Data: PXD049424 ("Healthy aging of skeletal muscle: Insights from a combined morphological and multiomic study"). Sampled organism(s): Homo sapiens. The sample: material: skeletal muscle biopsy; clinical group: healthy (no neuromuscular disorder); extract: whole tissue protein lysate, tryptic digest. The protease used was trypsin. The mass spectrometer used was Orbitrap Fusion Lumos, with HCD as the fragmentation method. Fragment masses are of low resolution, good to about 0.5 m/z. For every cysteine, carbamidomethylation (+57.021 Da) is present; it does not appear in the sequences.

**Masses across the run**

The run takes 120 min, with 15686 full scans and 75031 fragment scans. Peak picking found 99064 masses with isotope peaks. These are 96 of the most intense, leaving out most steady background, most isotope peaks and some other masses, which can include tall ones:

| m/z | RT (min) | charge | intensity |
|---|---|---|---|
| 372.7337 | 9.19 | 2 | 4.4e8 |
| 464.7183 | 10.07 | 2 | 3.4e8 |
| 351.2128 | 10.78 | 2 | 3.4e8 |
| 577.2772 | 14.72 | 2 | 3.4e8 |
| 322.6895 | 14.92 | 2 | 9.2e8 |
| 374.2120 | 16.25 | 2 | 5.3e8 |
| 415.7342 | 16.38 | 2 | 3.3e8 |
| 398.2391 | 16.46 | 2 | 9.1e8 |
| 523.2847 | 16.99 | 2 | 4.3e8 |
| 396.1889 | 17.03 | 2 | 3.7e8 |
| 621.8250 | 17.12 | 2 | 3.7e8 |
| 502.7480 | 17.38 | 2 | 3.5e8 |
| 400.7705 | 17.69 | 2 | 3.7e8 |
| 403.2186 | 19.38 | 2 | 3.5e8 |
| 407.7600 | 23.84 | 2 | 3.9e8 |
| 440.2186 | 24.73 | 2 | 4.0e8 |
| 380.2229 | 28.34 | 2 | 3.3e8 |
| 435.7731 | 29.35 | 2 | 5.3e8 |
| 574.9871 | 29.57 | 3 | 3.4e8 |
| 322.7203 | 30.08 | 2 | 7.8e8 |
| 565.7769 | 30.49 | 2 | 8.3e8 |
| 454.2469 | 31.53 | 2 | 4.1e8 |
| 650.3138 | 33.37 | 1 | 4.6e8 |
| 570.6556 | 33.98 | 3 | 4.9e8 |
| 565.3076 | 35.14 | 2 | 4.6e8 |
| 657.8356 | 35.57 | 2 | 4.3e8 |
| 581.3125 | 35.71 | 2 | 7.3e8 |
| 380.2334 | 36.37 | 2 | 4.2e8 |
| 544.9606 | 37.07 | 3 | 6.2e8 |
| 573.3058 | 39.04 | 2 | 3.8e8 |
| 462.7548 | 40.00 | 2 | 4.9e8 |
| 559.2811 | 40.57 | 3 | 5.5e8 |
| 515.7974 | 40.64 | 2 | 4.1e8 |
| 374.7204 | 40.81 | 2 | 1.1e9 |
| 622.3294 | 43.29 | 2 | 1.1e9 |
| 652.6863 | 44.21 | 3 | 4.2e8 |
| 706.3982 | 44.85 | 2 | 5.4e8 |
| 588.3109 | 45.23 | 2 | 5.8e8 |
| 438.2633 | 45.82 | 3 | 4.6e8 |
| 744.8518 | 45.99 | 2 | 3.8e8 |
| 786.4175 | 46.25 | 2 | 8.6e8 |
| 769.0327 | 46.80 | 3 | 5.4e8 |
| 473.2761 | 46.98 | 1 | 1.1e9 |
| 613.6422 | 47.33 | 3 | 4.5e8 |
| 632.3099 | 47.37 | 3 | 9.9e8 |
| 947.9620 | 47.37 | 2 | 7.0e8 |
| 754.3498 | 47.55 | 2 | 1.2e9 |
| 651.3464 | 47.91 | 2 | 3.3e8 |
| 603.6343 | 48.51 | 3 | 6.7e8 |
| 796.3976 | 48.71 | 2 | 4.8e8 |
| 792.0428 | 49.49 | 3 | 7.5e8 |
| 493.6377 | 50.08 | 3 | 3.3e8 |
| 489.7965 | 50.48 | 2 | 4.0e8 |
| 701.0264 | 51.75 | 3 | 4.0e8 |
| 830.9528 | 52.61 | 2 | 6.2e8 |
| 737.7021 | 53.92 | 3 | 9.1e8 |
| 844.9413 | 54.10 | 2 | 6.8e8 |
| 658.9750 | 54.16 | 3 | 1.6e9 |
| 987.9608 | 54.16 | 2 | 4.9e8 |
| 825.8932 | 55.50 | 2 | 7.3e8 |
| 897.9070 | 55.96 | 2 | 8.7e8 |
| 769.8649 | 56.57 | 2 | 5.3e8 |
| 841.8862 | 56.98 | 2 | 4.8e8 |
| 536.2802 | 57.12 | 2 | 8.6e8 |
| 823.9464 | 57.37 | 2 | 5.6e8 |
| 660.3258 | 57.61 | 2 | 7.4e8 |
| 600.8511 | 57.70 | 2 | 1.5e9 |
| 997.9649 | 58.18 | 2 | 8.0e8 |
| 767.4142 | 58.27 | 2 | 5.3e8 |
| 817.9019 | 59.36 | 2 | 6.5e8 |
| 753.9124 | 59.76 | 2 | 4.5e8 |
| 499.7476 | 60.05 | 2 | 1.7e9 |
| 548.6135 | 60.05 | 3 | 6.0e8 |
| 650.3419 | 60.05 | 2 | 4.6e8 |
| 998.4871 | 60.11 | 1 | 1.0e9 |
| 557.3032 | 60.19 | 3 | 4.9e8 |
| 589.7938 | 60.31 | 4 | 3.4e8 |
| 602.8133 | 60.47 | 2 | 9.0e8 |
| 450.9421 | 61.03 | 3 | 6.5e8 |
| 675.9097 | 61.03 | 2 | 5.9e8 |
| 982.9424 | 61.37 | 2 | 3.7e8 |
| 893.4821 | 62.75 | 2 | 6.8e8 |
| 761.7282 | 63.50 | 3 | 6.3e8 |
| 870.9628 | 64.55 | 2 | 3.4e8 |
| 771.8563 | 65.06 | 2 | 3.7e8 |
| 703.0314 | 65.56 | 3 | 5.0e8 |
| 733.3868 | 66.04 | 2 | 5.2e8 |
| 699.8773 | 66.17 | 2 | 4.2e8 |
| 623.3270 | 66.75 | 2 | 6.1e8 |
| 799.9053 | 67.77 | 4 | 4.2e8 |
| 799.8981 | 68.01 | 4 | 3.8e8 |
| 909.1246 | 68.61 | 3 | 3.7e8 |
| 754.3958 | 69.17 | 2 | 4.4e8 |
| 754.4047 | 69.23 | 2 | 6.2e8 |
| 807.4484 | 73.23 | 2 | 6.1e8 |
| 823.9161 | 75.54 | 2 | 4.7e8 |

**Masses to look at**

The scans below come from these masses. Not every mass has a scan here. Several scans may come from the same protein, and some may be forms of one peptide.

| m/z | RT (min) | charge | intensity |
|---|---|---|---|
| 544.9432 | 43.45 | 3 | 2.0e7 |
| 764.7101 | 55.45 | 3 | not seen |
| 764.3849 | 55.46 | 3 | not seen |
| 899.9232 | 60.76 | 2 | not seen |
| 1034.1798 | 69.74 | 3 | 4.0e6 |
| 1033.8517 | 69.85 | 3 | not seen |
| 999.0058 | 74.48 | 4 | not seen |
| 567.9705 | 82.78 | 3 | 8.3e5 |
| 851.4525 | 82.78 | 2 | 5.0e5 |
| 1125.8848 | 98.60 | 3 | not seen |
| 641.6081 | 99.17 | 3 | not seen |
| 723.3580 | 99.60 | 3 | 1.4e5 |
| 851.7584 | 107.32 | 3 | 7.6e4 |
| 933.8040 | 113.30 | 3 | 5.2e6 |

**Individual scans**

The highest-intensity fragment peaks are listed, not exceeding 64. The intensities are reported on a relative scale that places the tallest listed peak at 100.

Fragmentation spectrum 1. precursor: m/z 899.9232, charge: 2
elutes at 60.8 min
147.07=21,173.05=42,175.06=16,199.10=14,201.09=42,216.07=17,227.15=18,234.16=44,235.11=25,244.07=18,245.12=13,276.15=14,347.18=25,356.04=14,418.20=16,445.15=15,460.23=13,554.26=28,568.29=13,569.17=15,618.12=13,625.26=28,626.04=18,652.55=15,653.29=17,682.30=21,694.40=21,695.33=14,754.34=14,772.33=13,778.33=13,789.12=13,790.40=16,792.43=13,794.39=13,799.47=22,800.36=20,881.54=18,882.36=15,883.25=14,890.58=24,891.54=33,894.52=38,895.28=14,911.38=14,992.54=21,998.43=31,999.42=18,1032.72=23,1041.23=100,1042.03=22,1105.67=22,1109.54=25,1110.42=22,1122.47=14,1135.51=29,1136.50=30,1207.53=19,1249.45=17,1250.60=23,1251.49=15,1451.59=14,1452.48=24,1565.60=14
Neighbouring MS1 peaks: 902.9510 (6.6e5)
Peak annotations:
y2 234.16
b2 201.09
a2 173.05
y9 998.43
y10 1135.51
b11++ 625.26
y3 347.18
parent-H2O++ 890.58
y14++ 799.47
y1 147.07
b7 800.36
y9 isotope 999.42
y2-H2O 216.07
b11 1249.45
y4 418.20
b4 445.15
y8 911.38
b13 1451.59
a7 772.33
y10++ 568.29
Proposed peptide: SIEDFAHSSFQMALSK selected as M+1 0.75; or SIEDFAHSSFQ[+0.9840]MALSK 0.10
Deamidation and a 13C precursor both add about 1 Da.

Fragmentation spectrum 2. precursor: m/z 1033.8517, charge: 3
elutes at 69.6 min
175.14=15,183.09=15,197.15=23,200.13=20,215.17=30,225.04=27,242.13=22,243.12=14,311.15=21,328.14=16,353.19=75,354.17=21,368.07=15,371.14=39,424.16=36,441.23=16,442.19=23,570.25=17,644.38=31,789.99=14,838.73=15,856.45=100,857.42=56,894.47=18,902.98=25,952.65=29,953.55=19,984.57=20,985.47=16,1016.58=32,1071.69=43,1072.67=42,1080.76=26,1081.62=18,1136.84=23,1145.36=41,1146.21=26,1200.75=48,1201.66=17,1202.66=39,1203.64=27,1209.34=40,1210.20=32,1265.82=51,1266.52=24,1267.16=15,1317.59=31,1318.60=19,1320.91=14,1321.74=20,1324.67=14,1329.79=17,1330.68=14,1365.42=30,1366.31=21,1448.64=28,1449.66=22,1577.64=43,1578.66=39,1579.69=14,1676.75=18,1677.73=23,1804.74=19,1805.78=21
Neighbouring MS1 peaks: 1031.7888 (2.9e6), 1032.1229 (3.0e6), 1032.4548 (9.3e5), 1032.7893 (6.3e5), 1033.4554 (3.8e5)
Peak annotations:
y8 856.45
b3-H2O 353.19
y8 isotope 857.42
y22++ 1265.82
y14 1577.64
y10 1071.69
y20++ 1145.36
y21++ 1209.34
b3 371.14
y14 isotope 1578.66
y11 1202.66
b4-H2O 424.16
y18++ 1016.58
y6 644.38
y12 1317.59
y24++ 1365.42
a2 215.17
y17++ 952.65
y13 1448.64
b2-H2O 225.04
y11 isotope 1203.64
y19++ 1080.76
y16++ 902.98
b4 442.19
y13 isotope 1449.66
y16 isotope 1805.78
y9 984.57
y16 1804.74
y12 isotope 1318.60
y15 1676.75
y23++ 1329.79
b5 570.25
y9 isotope 985.47
y1 175.14
Proposed peptide: ELQAQLQEQQVQVEMDMSKPDLTAALR 0.99

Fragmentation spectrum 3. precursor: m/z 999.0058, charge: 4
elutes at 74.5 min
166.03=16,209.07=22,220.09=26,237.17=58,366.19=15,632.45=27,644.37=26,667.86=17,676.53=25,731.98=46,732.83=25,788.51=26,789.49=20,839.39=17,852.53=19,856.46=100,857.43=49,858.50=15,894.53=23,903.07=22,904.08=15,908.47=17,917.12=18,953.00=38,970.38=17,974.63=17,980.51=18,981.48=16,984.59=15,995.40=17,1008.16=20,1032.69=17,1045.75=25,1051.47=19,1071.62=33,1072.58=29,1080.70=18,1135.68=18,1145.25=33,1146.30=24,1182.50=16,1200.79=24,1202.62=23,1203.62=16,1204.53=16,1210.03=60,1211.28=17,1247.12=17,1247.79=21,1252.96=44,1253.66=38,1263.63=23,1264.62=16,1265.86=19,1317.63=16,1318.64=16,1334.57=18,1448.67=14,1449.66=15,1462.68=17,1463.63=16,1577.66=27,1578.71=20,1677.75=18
Peak annotations:
y8 856.46
y31+++ 1210.03
b2 237.17
y8 isotope 857.43
b12++ 731.98
y32+++ 1252.96
y10 1071.62
y20++ 1145.25
y10 isotope 1072.58
y14 1577.66
b10++ 632.45
b13++ 788.51
y6 644.37
y11 1202.62
b10 1263.63
y16++ 903.07
a2 209.07
y14 isotope 1578.71
y22++ 1265.86
b14++ 852.53
b15++ 917.12
b9 1135.68
y19++ 1080.70
b11 1334.57
b11++ 667.86
b24+++ 974.63
b12 1462.68
y8-NH3 or y15++ 839.39
b12 isotope 1463.63
y12 1317.63
y12 isotope 1318.64
b10 isotope 1264.62
y11 isotope 1203.62
y9 984.59
b3 366.19
y13 isotope 1449.66
y13 1448.67
Proposed peptide: VHEEEIRELQAQLQEQQVQVEMDMSKPDLTAALR selected as M+1 0.80

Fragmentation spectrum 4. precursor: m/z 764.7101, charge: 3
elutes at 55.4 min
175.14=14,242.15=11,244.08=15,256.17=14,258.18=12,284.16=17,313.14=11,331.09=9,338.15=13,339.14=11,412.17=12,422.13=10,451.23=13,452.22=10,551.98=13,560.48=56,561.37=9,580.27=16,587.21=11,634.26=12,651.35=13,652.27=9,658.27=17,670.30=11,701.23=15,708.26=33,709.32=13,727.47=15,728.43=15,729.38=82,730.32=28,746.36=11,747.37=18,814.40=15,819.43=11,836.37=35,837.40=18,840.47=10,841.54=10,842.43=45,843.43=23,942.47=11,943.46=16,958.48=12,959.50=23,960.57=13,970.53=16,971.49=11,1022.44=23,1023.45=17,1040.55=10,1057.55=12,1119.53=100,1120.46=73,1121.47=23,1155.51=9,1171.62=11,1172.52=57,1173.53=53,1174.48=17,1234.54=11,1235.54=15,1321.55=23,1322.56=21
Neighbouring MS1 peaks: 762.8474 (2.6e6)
Peak annotations:
y8 1119.53
b7 729.38
y8 isotope 1120.46
b11 1172.52
y8++ 560.48
b11 isotope 1173.53
b8 842.43
y6 836.37
y5 708.26
b7 isotope 730.32
b8 isotope 843.43
y7 1022.44
y10 1321.55
y10 isotope 1322.56
y6 isotope 837.40
b6 658.27
y7 isotope 1023.45
y4 580.27
b9 970.53
a8 814.40
y1 175.14
y2 338.15
y5 isotope 709.32
y3 451.23
b10 1057.55
a2 242.15
b5 587.21
b9 isotope 971.49
y9 1234.54
Proposed peptide: IREGMAALQSDPWQQELYR selected as M+1 0.55; or IREGMAALQSDPWQQ[+0.9840]ELYR 0.20; or IREGMAALQSDPWQ[+0.9840]QELYR 0.10

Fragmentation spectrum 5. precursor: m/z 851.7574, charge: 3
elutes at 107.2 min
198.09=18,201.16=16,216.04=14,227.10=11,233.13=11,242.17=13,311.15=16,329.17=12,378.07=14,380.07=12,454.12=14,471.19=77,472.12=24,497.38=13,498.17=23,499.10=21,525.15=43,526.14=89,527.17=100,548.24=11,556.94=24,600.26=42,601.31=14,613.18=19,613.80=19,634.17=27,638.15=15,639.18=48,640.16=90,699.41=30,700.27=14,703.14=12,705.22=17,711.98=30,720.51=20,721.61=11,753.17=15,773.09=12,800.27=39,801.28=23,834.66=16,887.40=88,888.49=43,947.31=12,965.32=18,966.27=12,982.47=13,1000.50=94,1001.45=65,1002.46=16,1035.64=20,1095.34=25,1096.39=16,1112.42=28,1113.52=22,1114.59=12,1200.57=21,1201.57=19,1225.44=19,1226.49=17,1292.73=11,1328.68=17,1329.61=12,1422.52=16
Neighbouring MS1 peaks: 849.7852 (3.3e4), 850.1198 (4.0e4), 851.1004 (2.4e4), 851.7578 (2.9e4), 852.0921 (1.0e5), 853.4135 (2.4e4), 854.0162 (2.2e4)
Peak annotations:
y9 1000.50
y8 887.40
y4 471.19
y9 isotope 1001.45
y8 isotope 888.49
y5 600.26
y7 800.27
y6 699.41
b13-H2O++ 711.98
b10 1112.42
b6-NH3 634.17
b10-NH3 1095.34
y4 isotope 472.12
y7 isotope 801.28
y11 1200.57
b11 1225.44
b11++ 613.18
y11 isotope 1201.57
b2-H2O 198.09
b9 965.32
b7-NH3 705.22
y12 1328.68
b11 isotope 1226.49
b10-NH3 isotope 1096.39
y5 isotope 601.31
b2 216.04
y6 isotope 700.27
y9-H2O 982.47
b9-H2O 947.31
b9 isotope 966.27
y12 isotope 1329.61
Proposed peptide: QSSANYAENFIQSIISTVEPAQR 0.99

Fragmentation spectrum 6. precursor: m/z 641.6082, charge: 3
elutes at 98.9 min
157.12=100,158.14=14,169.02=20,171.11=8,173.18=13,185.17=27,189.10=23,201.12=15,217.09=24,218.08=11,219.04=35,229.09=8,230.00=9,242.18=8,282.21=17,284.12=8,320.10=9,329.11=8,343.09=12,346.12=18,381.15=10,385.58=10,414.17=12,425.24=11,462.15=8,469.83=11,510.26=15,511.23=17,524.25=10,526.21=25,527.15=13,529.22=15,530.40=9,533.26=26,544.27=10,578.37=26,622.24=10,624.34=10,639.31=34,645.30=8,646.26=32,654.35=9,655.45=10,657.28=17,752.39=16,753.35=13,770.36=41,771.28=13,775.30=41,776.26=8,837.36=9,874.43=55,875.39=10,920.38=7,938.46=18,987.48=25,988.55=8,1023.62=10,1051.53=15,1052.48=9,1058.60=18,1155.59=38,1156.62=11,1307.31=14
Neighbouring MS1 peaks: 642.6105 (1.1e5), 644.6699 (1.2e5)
Peak annotations: nothing assigned
Proposed peptide: none found

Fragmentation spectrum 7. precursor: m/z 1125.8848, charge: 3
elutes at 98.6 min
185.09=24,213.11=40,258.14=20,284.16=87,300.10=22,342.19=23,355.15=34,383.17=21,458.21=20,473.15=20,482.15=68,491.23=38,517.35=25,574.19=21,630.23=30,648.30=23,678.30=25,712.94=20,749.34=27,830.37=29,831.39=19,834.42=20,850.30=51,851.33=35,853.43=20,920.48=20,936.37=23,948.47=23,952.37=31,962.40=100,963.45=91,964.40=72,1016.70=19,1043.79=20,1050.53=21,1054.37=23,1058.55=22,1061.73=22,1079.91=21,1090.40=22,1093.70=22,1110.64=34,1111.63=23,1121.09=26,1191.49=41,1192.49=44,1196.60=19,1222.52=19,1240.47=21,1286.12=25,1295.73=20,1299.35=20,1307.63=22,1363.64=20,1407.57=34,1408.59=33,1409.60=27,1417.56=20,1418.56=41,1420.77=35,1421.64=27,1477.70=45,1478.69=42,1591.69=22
Peak annotations:
y8++ or b10++ 482.15
b9 or y7 850.30
b12 1191.49
y4 491.23
y26++ 1420.77
b4-H2O 355.15
b14-H2O 1407.57
y9 1110.64
b14-H2O isotope 1408.59
y5-H2O 630.23
y6 749.34
y9 isotope 1111.63
y5 648.30
b11-H2O 1058.55
b16-H2O 1591.69
a3 or y2-H2O 258.14
y4-H2O 473.15
y10-NH3 1222.52
Proposed peptide: TPSSYGAGELLDFSLADAVNQEFLTTR[+0.9840]TNEK 0.40

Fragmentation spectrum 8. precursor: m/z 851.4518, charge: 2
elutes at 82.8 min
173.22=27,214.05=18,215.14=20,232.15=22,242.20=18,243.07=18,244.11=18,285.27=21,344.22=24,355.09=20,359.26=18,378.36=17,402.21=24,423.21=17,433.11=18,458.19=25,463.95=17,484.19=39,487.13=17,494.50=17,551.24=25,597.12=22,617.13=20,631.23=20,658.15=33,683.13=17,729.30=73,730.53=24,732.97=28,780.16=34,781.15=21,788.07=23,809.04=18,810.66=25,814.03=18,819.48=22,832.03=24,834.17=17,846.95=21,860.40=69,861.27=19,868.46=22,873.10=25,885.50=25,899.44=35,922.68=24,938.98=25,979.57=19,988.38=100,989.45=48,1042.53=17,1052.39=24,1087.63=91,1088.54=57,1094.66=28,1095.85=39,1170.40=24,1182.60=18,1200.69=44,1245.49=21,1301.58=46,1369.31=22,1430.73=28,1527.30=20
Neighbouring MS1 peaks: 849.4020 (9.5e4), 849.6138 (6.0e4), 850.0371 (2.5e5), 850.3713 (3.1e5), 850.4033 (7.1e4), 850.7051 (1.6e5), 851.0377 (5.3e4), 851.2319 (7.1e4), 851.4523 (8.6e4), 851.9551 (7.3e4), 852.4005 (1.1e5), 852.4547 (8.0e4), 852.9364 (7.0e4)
Peak annotations:
y10 988.38
y11 1087.63
y8 729.30
y9 860.40
y11 isotope 1088.54
y10 isotope 989.45
y13 1301.58
y12 1200.69
b5-H2O 484.19
y7 658.15
y14 1430.73
y4 402.21
y2 232.15
b6-H2O 597.12
y2-NH3 215.14
y9 isotope 861.27
a3 244.11
y2-H2O 214.05
Proposed peptide: SAIETIVQMAAANGIGR 0.99

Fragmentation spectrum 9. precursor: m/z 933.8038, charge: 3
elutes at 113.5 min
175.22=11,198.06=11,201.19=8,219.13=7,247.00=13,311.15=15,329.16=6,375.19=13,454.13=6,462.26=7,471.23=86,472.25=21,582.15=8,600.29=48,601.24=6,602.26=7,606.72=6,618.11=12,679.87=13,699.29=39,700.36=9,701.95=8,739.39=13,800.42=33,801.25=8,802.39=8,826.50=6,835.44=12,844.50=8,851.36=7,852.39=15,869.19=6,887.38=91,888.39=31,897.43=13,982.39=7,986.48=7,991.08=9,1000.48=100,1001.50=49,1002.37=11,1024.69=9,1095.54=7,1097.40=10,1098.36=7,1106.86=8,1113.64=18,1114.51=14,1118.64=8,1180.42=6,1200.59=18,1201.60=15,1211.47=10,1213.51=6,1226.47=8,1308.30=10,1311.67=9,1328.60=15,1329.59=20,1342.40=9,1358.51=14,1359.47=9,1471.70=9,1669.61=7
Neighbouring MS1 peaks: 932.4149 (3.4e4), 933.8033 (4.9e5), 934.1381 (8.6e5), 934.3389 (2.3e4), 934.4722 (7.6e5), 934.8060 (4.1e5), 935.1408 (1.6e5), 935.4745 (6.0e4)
Relative to scan 5, this peptide measures about 246.14 Da heavier. The peaks in common include that scan's y4, y5, y6, y8, y9, y11 and y12. Shifted by that mass: that scan's b2 to 462.26 (b4 here), b9 to 1211.47 (b11 here), b10 to 1358.51 (b12 here), b11 to 1471.70 (b13 here).
Peak annotations:
y9 1000.48
y8 887.38
y4 471.23
y9 isotope 1001.50
y5 600.29
y6 699.29
y7 or b14++ 800.42
y8 isotope 888.39
y4 isotope 472.25
y10 1113.64
y11 1200.59
y11 isotope 1201.60
y12 1328.60
y15++ 852.39
b12 1358.51
y10 isotope 1114.51
b3 375.19
b2 247.00
b12++ 679.87
b8 897.43
y1 175.22
b10 1097.40
b11 1211.47
y18-H2O++ 1024.69
y12-NH3 1311.67
b13 1471.70
y6 isotope 700.36
b12 isotope 1359.47
y5-H2O 582.15
a2 219.13
b10 isotope 1098.36
b4 462.26
b15-NH3 1669.61
b6-H2O 602.26
y10-H2O 1095.54
y9-H2O 982.39
y4-NH3 454.13
y5 isotope 601.24
Proposed peptide: VFQSSANYAENFIQSIISTVEPAQR 0.99

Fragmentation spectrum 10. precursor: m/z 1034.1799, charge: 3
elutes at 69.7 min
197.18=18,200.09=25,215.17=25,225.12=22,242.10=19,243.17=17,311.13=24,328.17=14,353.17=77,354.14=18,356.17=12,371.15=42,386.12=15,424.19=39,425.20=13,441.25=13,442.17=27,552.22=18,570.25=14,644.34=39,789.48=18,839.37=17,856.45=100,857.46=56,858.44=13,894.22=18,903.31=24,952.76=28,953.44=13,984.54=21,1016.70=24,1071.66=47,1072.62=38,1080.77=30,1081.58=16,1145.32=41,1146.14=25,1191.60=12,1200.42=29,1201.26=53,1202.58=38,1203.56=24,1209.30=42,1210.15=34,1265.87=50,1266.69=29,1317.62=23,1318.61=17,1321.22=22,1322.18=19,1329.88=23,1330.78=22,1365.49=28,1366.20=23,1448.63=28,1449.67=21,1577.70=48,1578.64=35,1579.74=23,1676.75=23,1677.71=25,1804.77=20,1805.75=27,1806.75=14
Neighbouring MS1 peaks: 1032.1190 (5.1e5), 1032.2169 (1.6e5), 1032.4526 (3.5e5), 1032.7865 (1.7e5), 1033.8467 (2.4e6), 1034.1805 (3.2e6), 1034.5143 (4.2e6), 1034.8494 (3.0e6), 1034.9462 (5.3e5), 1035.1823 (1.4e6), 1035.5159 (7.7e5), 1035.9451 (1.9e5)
Peak annotations:
y8 856.45
b3-H2O 353.17
y8 isotope 857.46
y22++ 1265.87
y14 1577.70
y10 1071.66
y21++ 1209.30
b3 371.15
y20++ 1145.32
y6 644.34
b4-H2O 424.19
y11 1202.58
y10 isotope 1072.62
y14 isotope 1578.64
y19++ 1080.77
y13 1448.63
y17++ 952.76
y24++ 1365.49
b4 442.17
y15 isotope 1677.71
a2 215.17
y16++ 903.31
y18++ 1016.70
y11 isotope 1203.56
y15 1676.75
y12 1317.62
y23-H2O++ 1321.22
b2-H2O 225.12
y9 984.54
y13 isotope 1449.67
y16 1804.77
b5-H2O 552.22
y14++ 789.48
y8-NH3 or y15++ 839.37
y12 isotope 1318.61
b5 570.25
b4-H2O isotope 425.20
y25+++ 953.44
Proposed peptide: ELQAQLQ[+0.9840]EQQVQVEMDMSKPDLTAALR 0.25; or ELQAQLQEQQVQ[+0.9840]VEMDMSKPDLTAALR 0.25; or ELQAQLQEQ[+0.9840]QVQVEMDMSKPDLTAALR 0.25; or ELQAQLQEQQ[+0.9840]VQVEMDMSKPDLTAALR 0.15
Positional isomers that this scan does not fully resolve.

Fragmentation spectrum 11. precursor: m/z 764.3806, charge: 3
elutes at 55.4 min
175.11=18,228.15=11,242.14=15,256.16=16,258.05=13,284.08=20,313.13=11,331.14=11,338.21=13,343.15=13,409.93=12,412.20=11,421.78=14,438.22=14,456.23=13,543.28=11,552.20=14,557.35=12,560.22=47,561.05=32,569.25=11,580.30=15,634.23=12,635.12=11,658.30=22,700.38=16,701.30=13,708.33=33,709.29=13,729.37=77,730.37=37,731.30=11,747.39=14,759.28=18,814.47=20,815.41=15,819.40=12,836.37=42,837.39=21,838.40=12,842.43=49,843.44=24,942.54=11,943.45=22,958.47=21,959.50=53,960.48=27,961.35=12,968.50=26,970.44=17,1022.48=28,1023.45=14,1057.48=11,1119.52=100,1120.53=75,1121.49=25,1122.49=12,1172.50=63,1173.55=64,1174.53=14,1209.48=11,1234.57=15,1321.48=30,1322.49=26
Peak annotations:
y8 1119.52
b7 729.37
y8 isotope 1120.53
b11 1172.50
b8 842.43
y8++ 560.22
y6 836.37
b7 isotope 730.37
y5 708.33
y10 1321.48
y7 1022.48
y10 isotope 1322.49
b17-H2O++ 968.50
b8 isotope 843.44
b6 658.30
y6 isotope 837.39
a8 814.47
y1 175.11
b9 970.44
y4 580.30
y9 1234.57
a2 242.14
b8++ 421.78
b4-H2O 438.22
y7 isotope 1023.45
y2 338.21
y5 isotope 709.29
b4 456.23
y6-NH3 819.40
b5-H2O 569.25
b10 1057.48
Proposed peptide: IREGMAALQSDPWQQELYR 0.99

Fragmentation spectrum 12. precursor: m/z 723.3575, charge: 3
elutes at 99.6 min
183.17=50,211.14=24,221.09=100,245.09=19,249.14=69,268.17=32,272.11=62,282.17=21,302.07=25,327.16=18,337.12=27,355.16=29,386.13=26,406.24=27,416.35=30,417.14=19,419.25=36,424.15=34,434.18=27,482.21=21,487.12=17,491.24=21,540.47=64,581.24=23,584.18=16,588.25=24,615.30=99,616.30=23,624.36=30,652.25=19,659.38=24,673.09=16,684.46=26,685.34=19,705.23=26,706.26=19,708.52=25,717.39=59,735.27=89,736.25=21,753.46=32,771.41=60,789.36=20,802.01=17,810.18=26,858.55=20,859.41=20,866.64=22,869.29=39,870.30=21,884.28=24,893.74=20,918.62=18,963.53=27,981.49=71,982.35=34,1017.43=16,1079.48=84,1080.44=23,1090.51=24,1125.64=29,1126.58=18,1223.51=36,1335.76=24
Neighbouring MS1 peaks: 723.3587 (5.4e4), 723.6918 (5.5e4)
Peak annotations:
a2 221.09
y5 615.30
b8 735.27
y9 1079.48
y9-H3PO4 981.49
b2 249.14
y9++ 540.47
y2 272.11
y7-H3PO4 771.41
y7 869.29
y3 419.25
y11 1223.51
b5 434.18
y7-H3PO4++ 386.13
b7 588.25
y5 isotope 616.30
y9 isotope 1080.44
b8 isotope 736.25
y7 isotope 870.30
y9-H3PO4++ 491.24
y10++ 584.18
Proposed peptide: TFGGAPGFPLGSPLSS[+79.9663]PVFPR 0.98

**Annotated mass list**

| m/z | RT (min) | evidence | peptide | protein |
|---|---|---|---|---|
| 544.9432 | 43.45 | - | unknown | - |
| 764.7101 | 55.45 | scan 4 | IREGMAALQSDPWQQELYR selected as M+1 (modification uncertain) | ACADVL |
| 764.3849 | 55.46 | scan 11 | IREGMAALQSDPWQQELYR | ACADVL |
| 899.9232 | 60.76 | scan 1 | SIEDFAHSSFQMALSK selected as M+1 (uncertain) | IDH1 |
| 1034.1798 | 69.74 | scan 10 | ELQAQLQ[+0.9840]EQQVQVEMDMSKPDLTAALR (site uncertain) | DES |
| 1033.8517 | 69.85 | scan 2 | ELQAQLQEQQVQVEMDMSKPDLTAALR | DES |
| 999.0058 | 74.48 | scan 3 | VHEEEIRELQAQLQEQQVQVEMDMSKPDLTAALR selected as M+1 (uncertain) | DES, if the peptide is right |
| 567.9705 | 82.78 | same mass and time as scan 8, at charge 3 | SAIETIVQMAAANGIGR | a variant or close relative of PGM1 |
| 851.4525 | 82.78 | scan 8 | SAIETIVQMAAANGIGR | a variant or close relative of PGM1 |
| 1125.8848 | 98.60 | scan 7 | TPSSYGAGELLDFSLADAVNQEFLTTR[+0.9840]TNEK (only a guess) | DES, if the peptide is right |
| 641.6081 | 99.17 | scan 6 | unknown | - |
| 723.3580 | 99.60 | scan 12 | TFGGAPGFPLGSPLSS[+79.9663]PVFPR | DES |
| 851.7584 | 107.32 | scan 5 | QSSANYAENFIQSIISTVEPAQR | PGM1 |
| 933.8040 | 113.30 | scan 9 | VFQSSANYAENFIQSIISTVEPAQR | PGM1 |

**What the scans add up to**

- Scans 2, 10 and 12: 2 peptides of Desmin (DES, P17661). These scans cover residues 17-37 and 249-275 of its 470 residues. Scans 3 and 7 may belong here too.
- Scans 5, 8 and 9: 3 peptides of Phosphoglucomutase-1 (PGM1, P36871) or of its close relatives.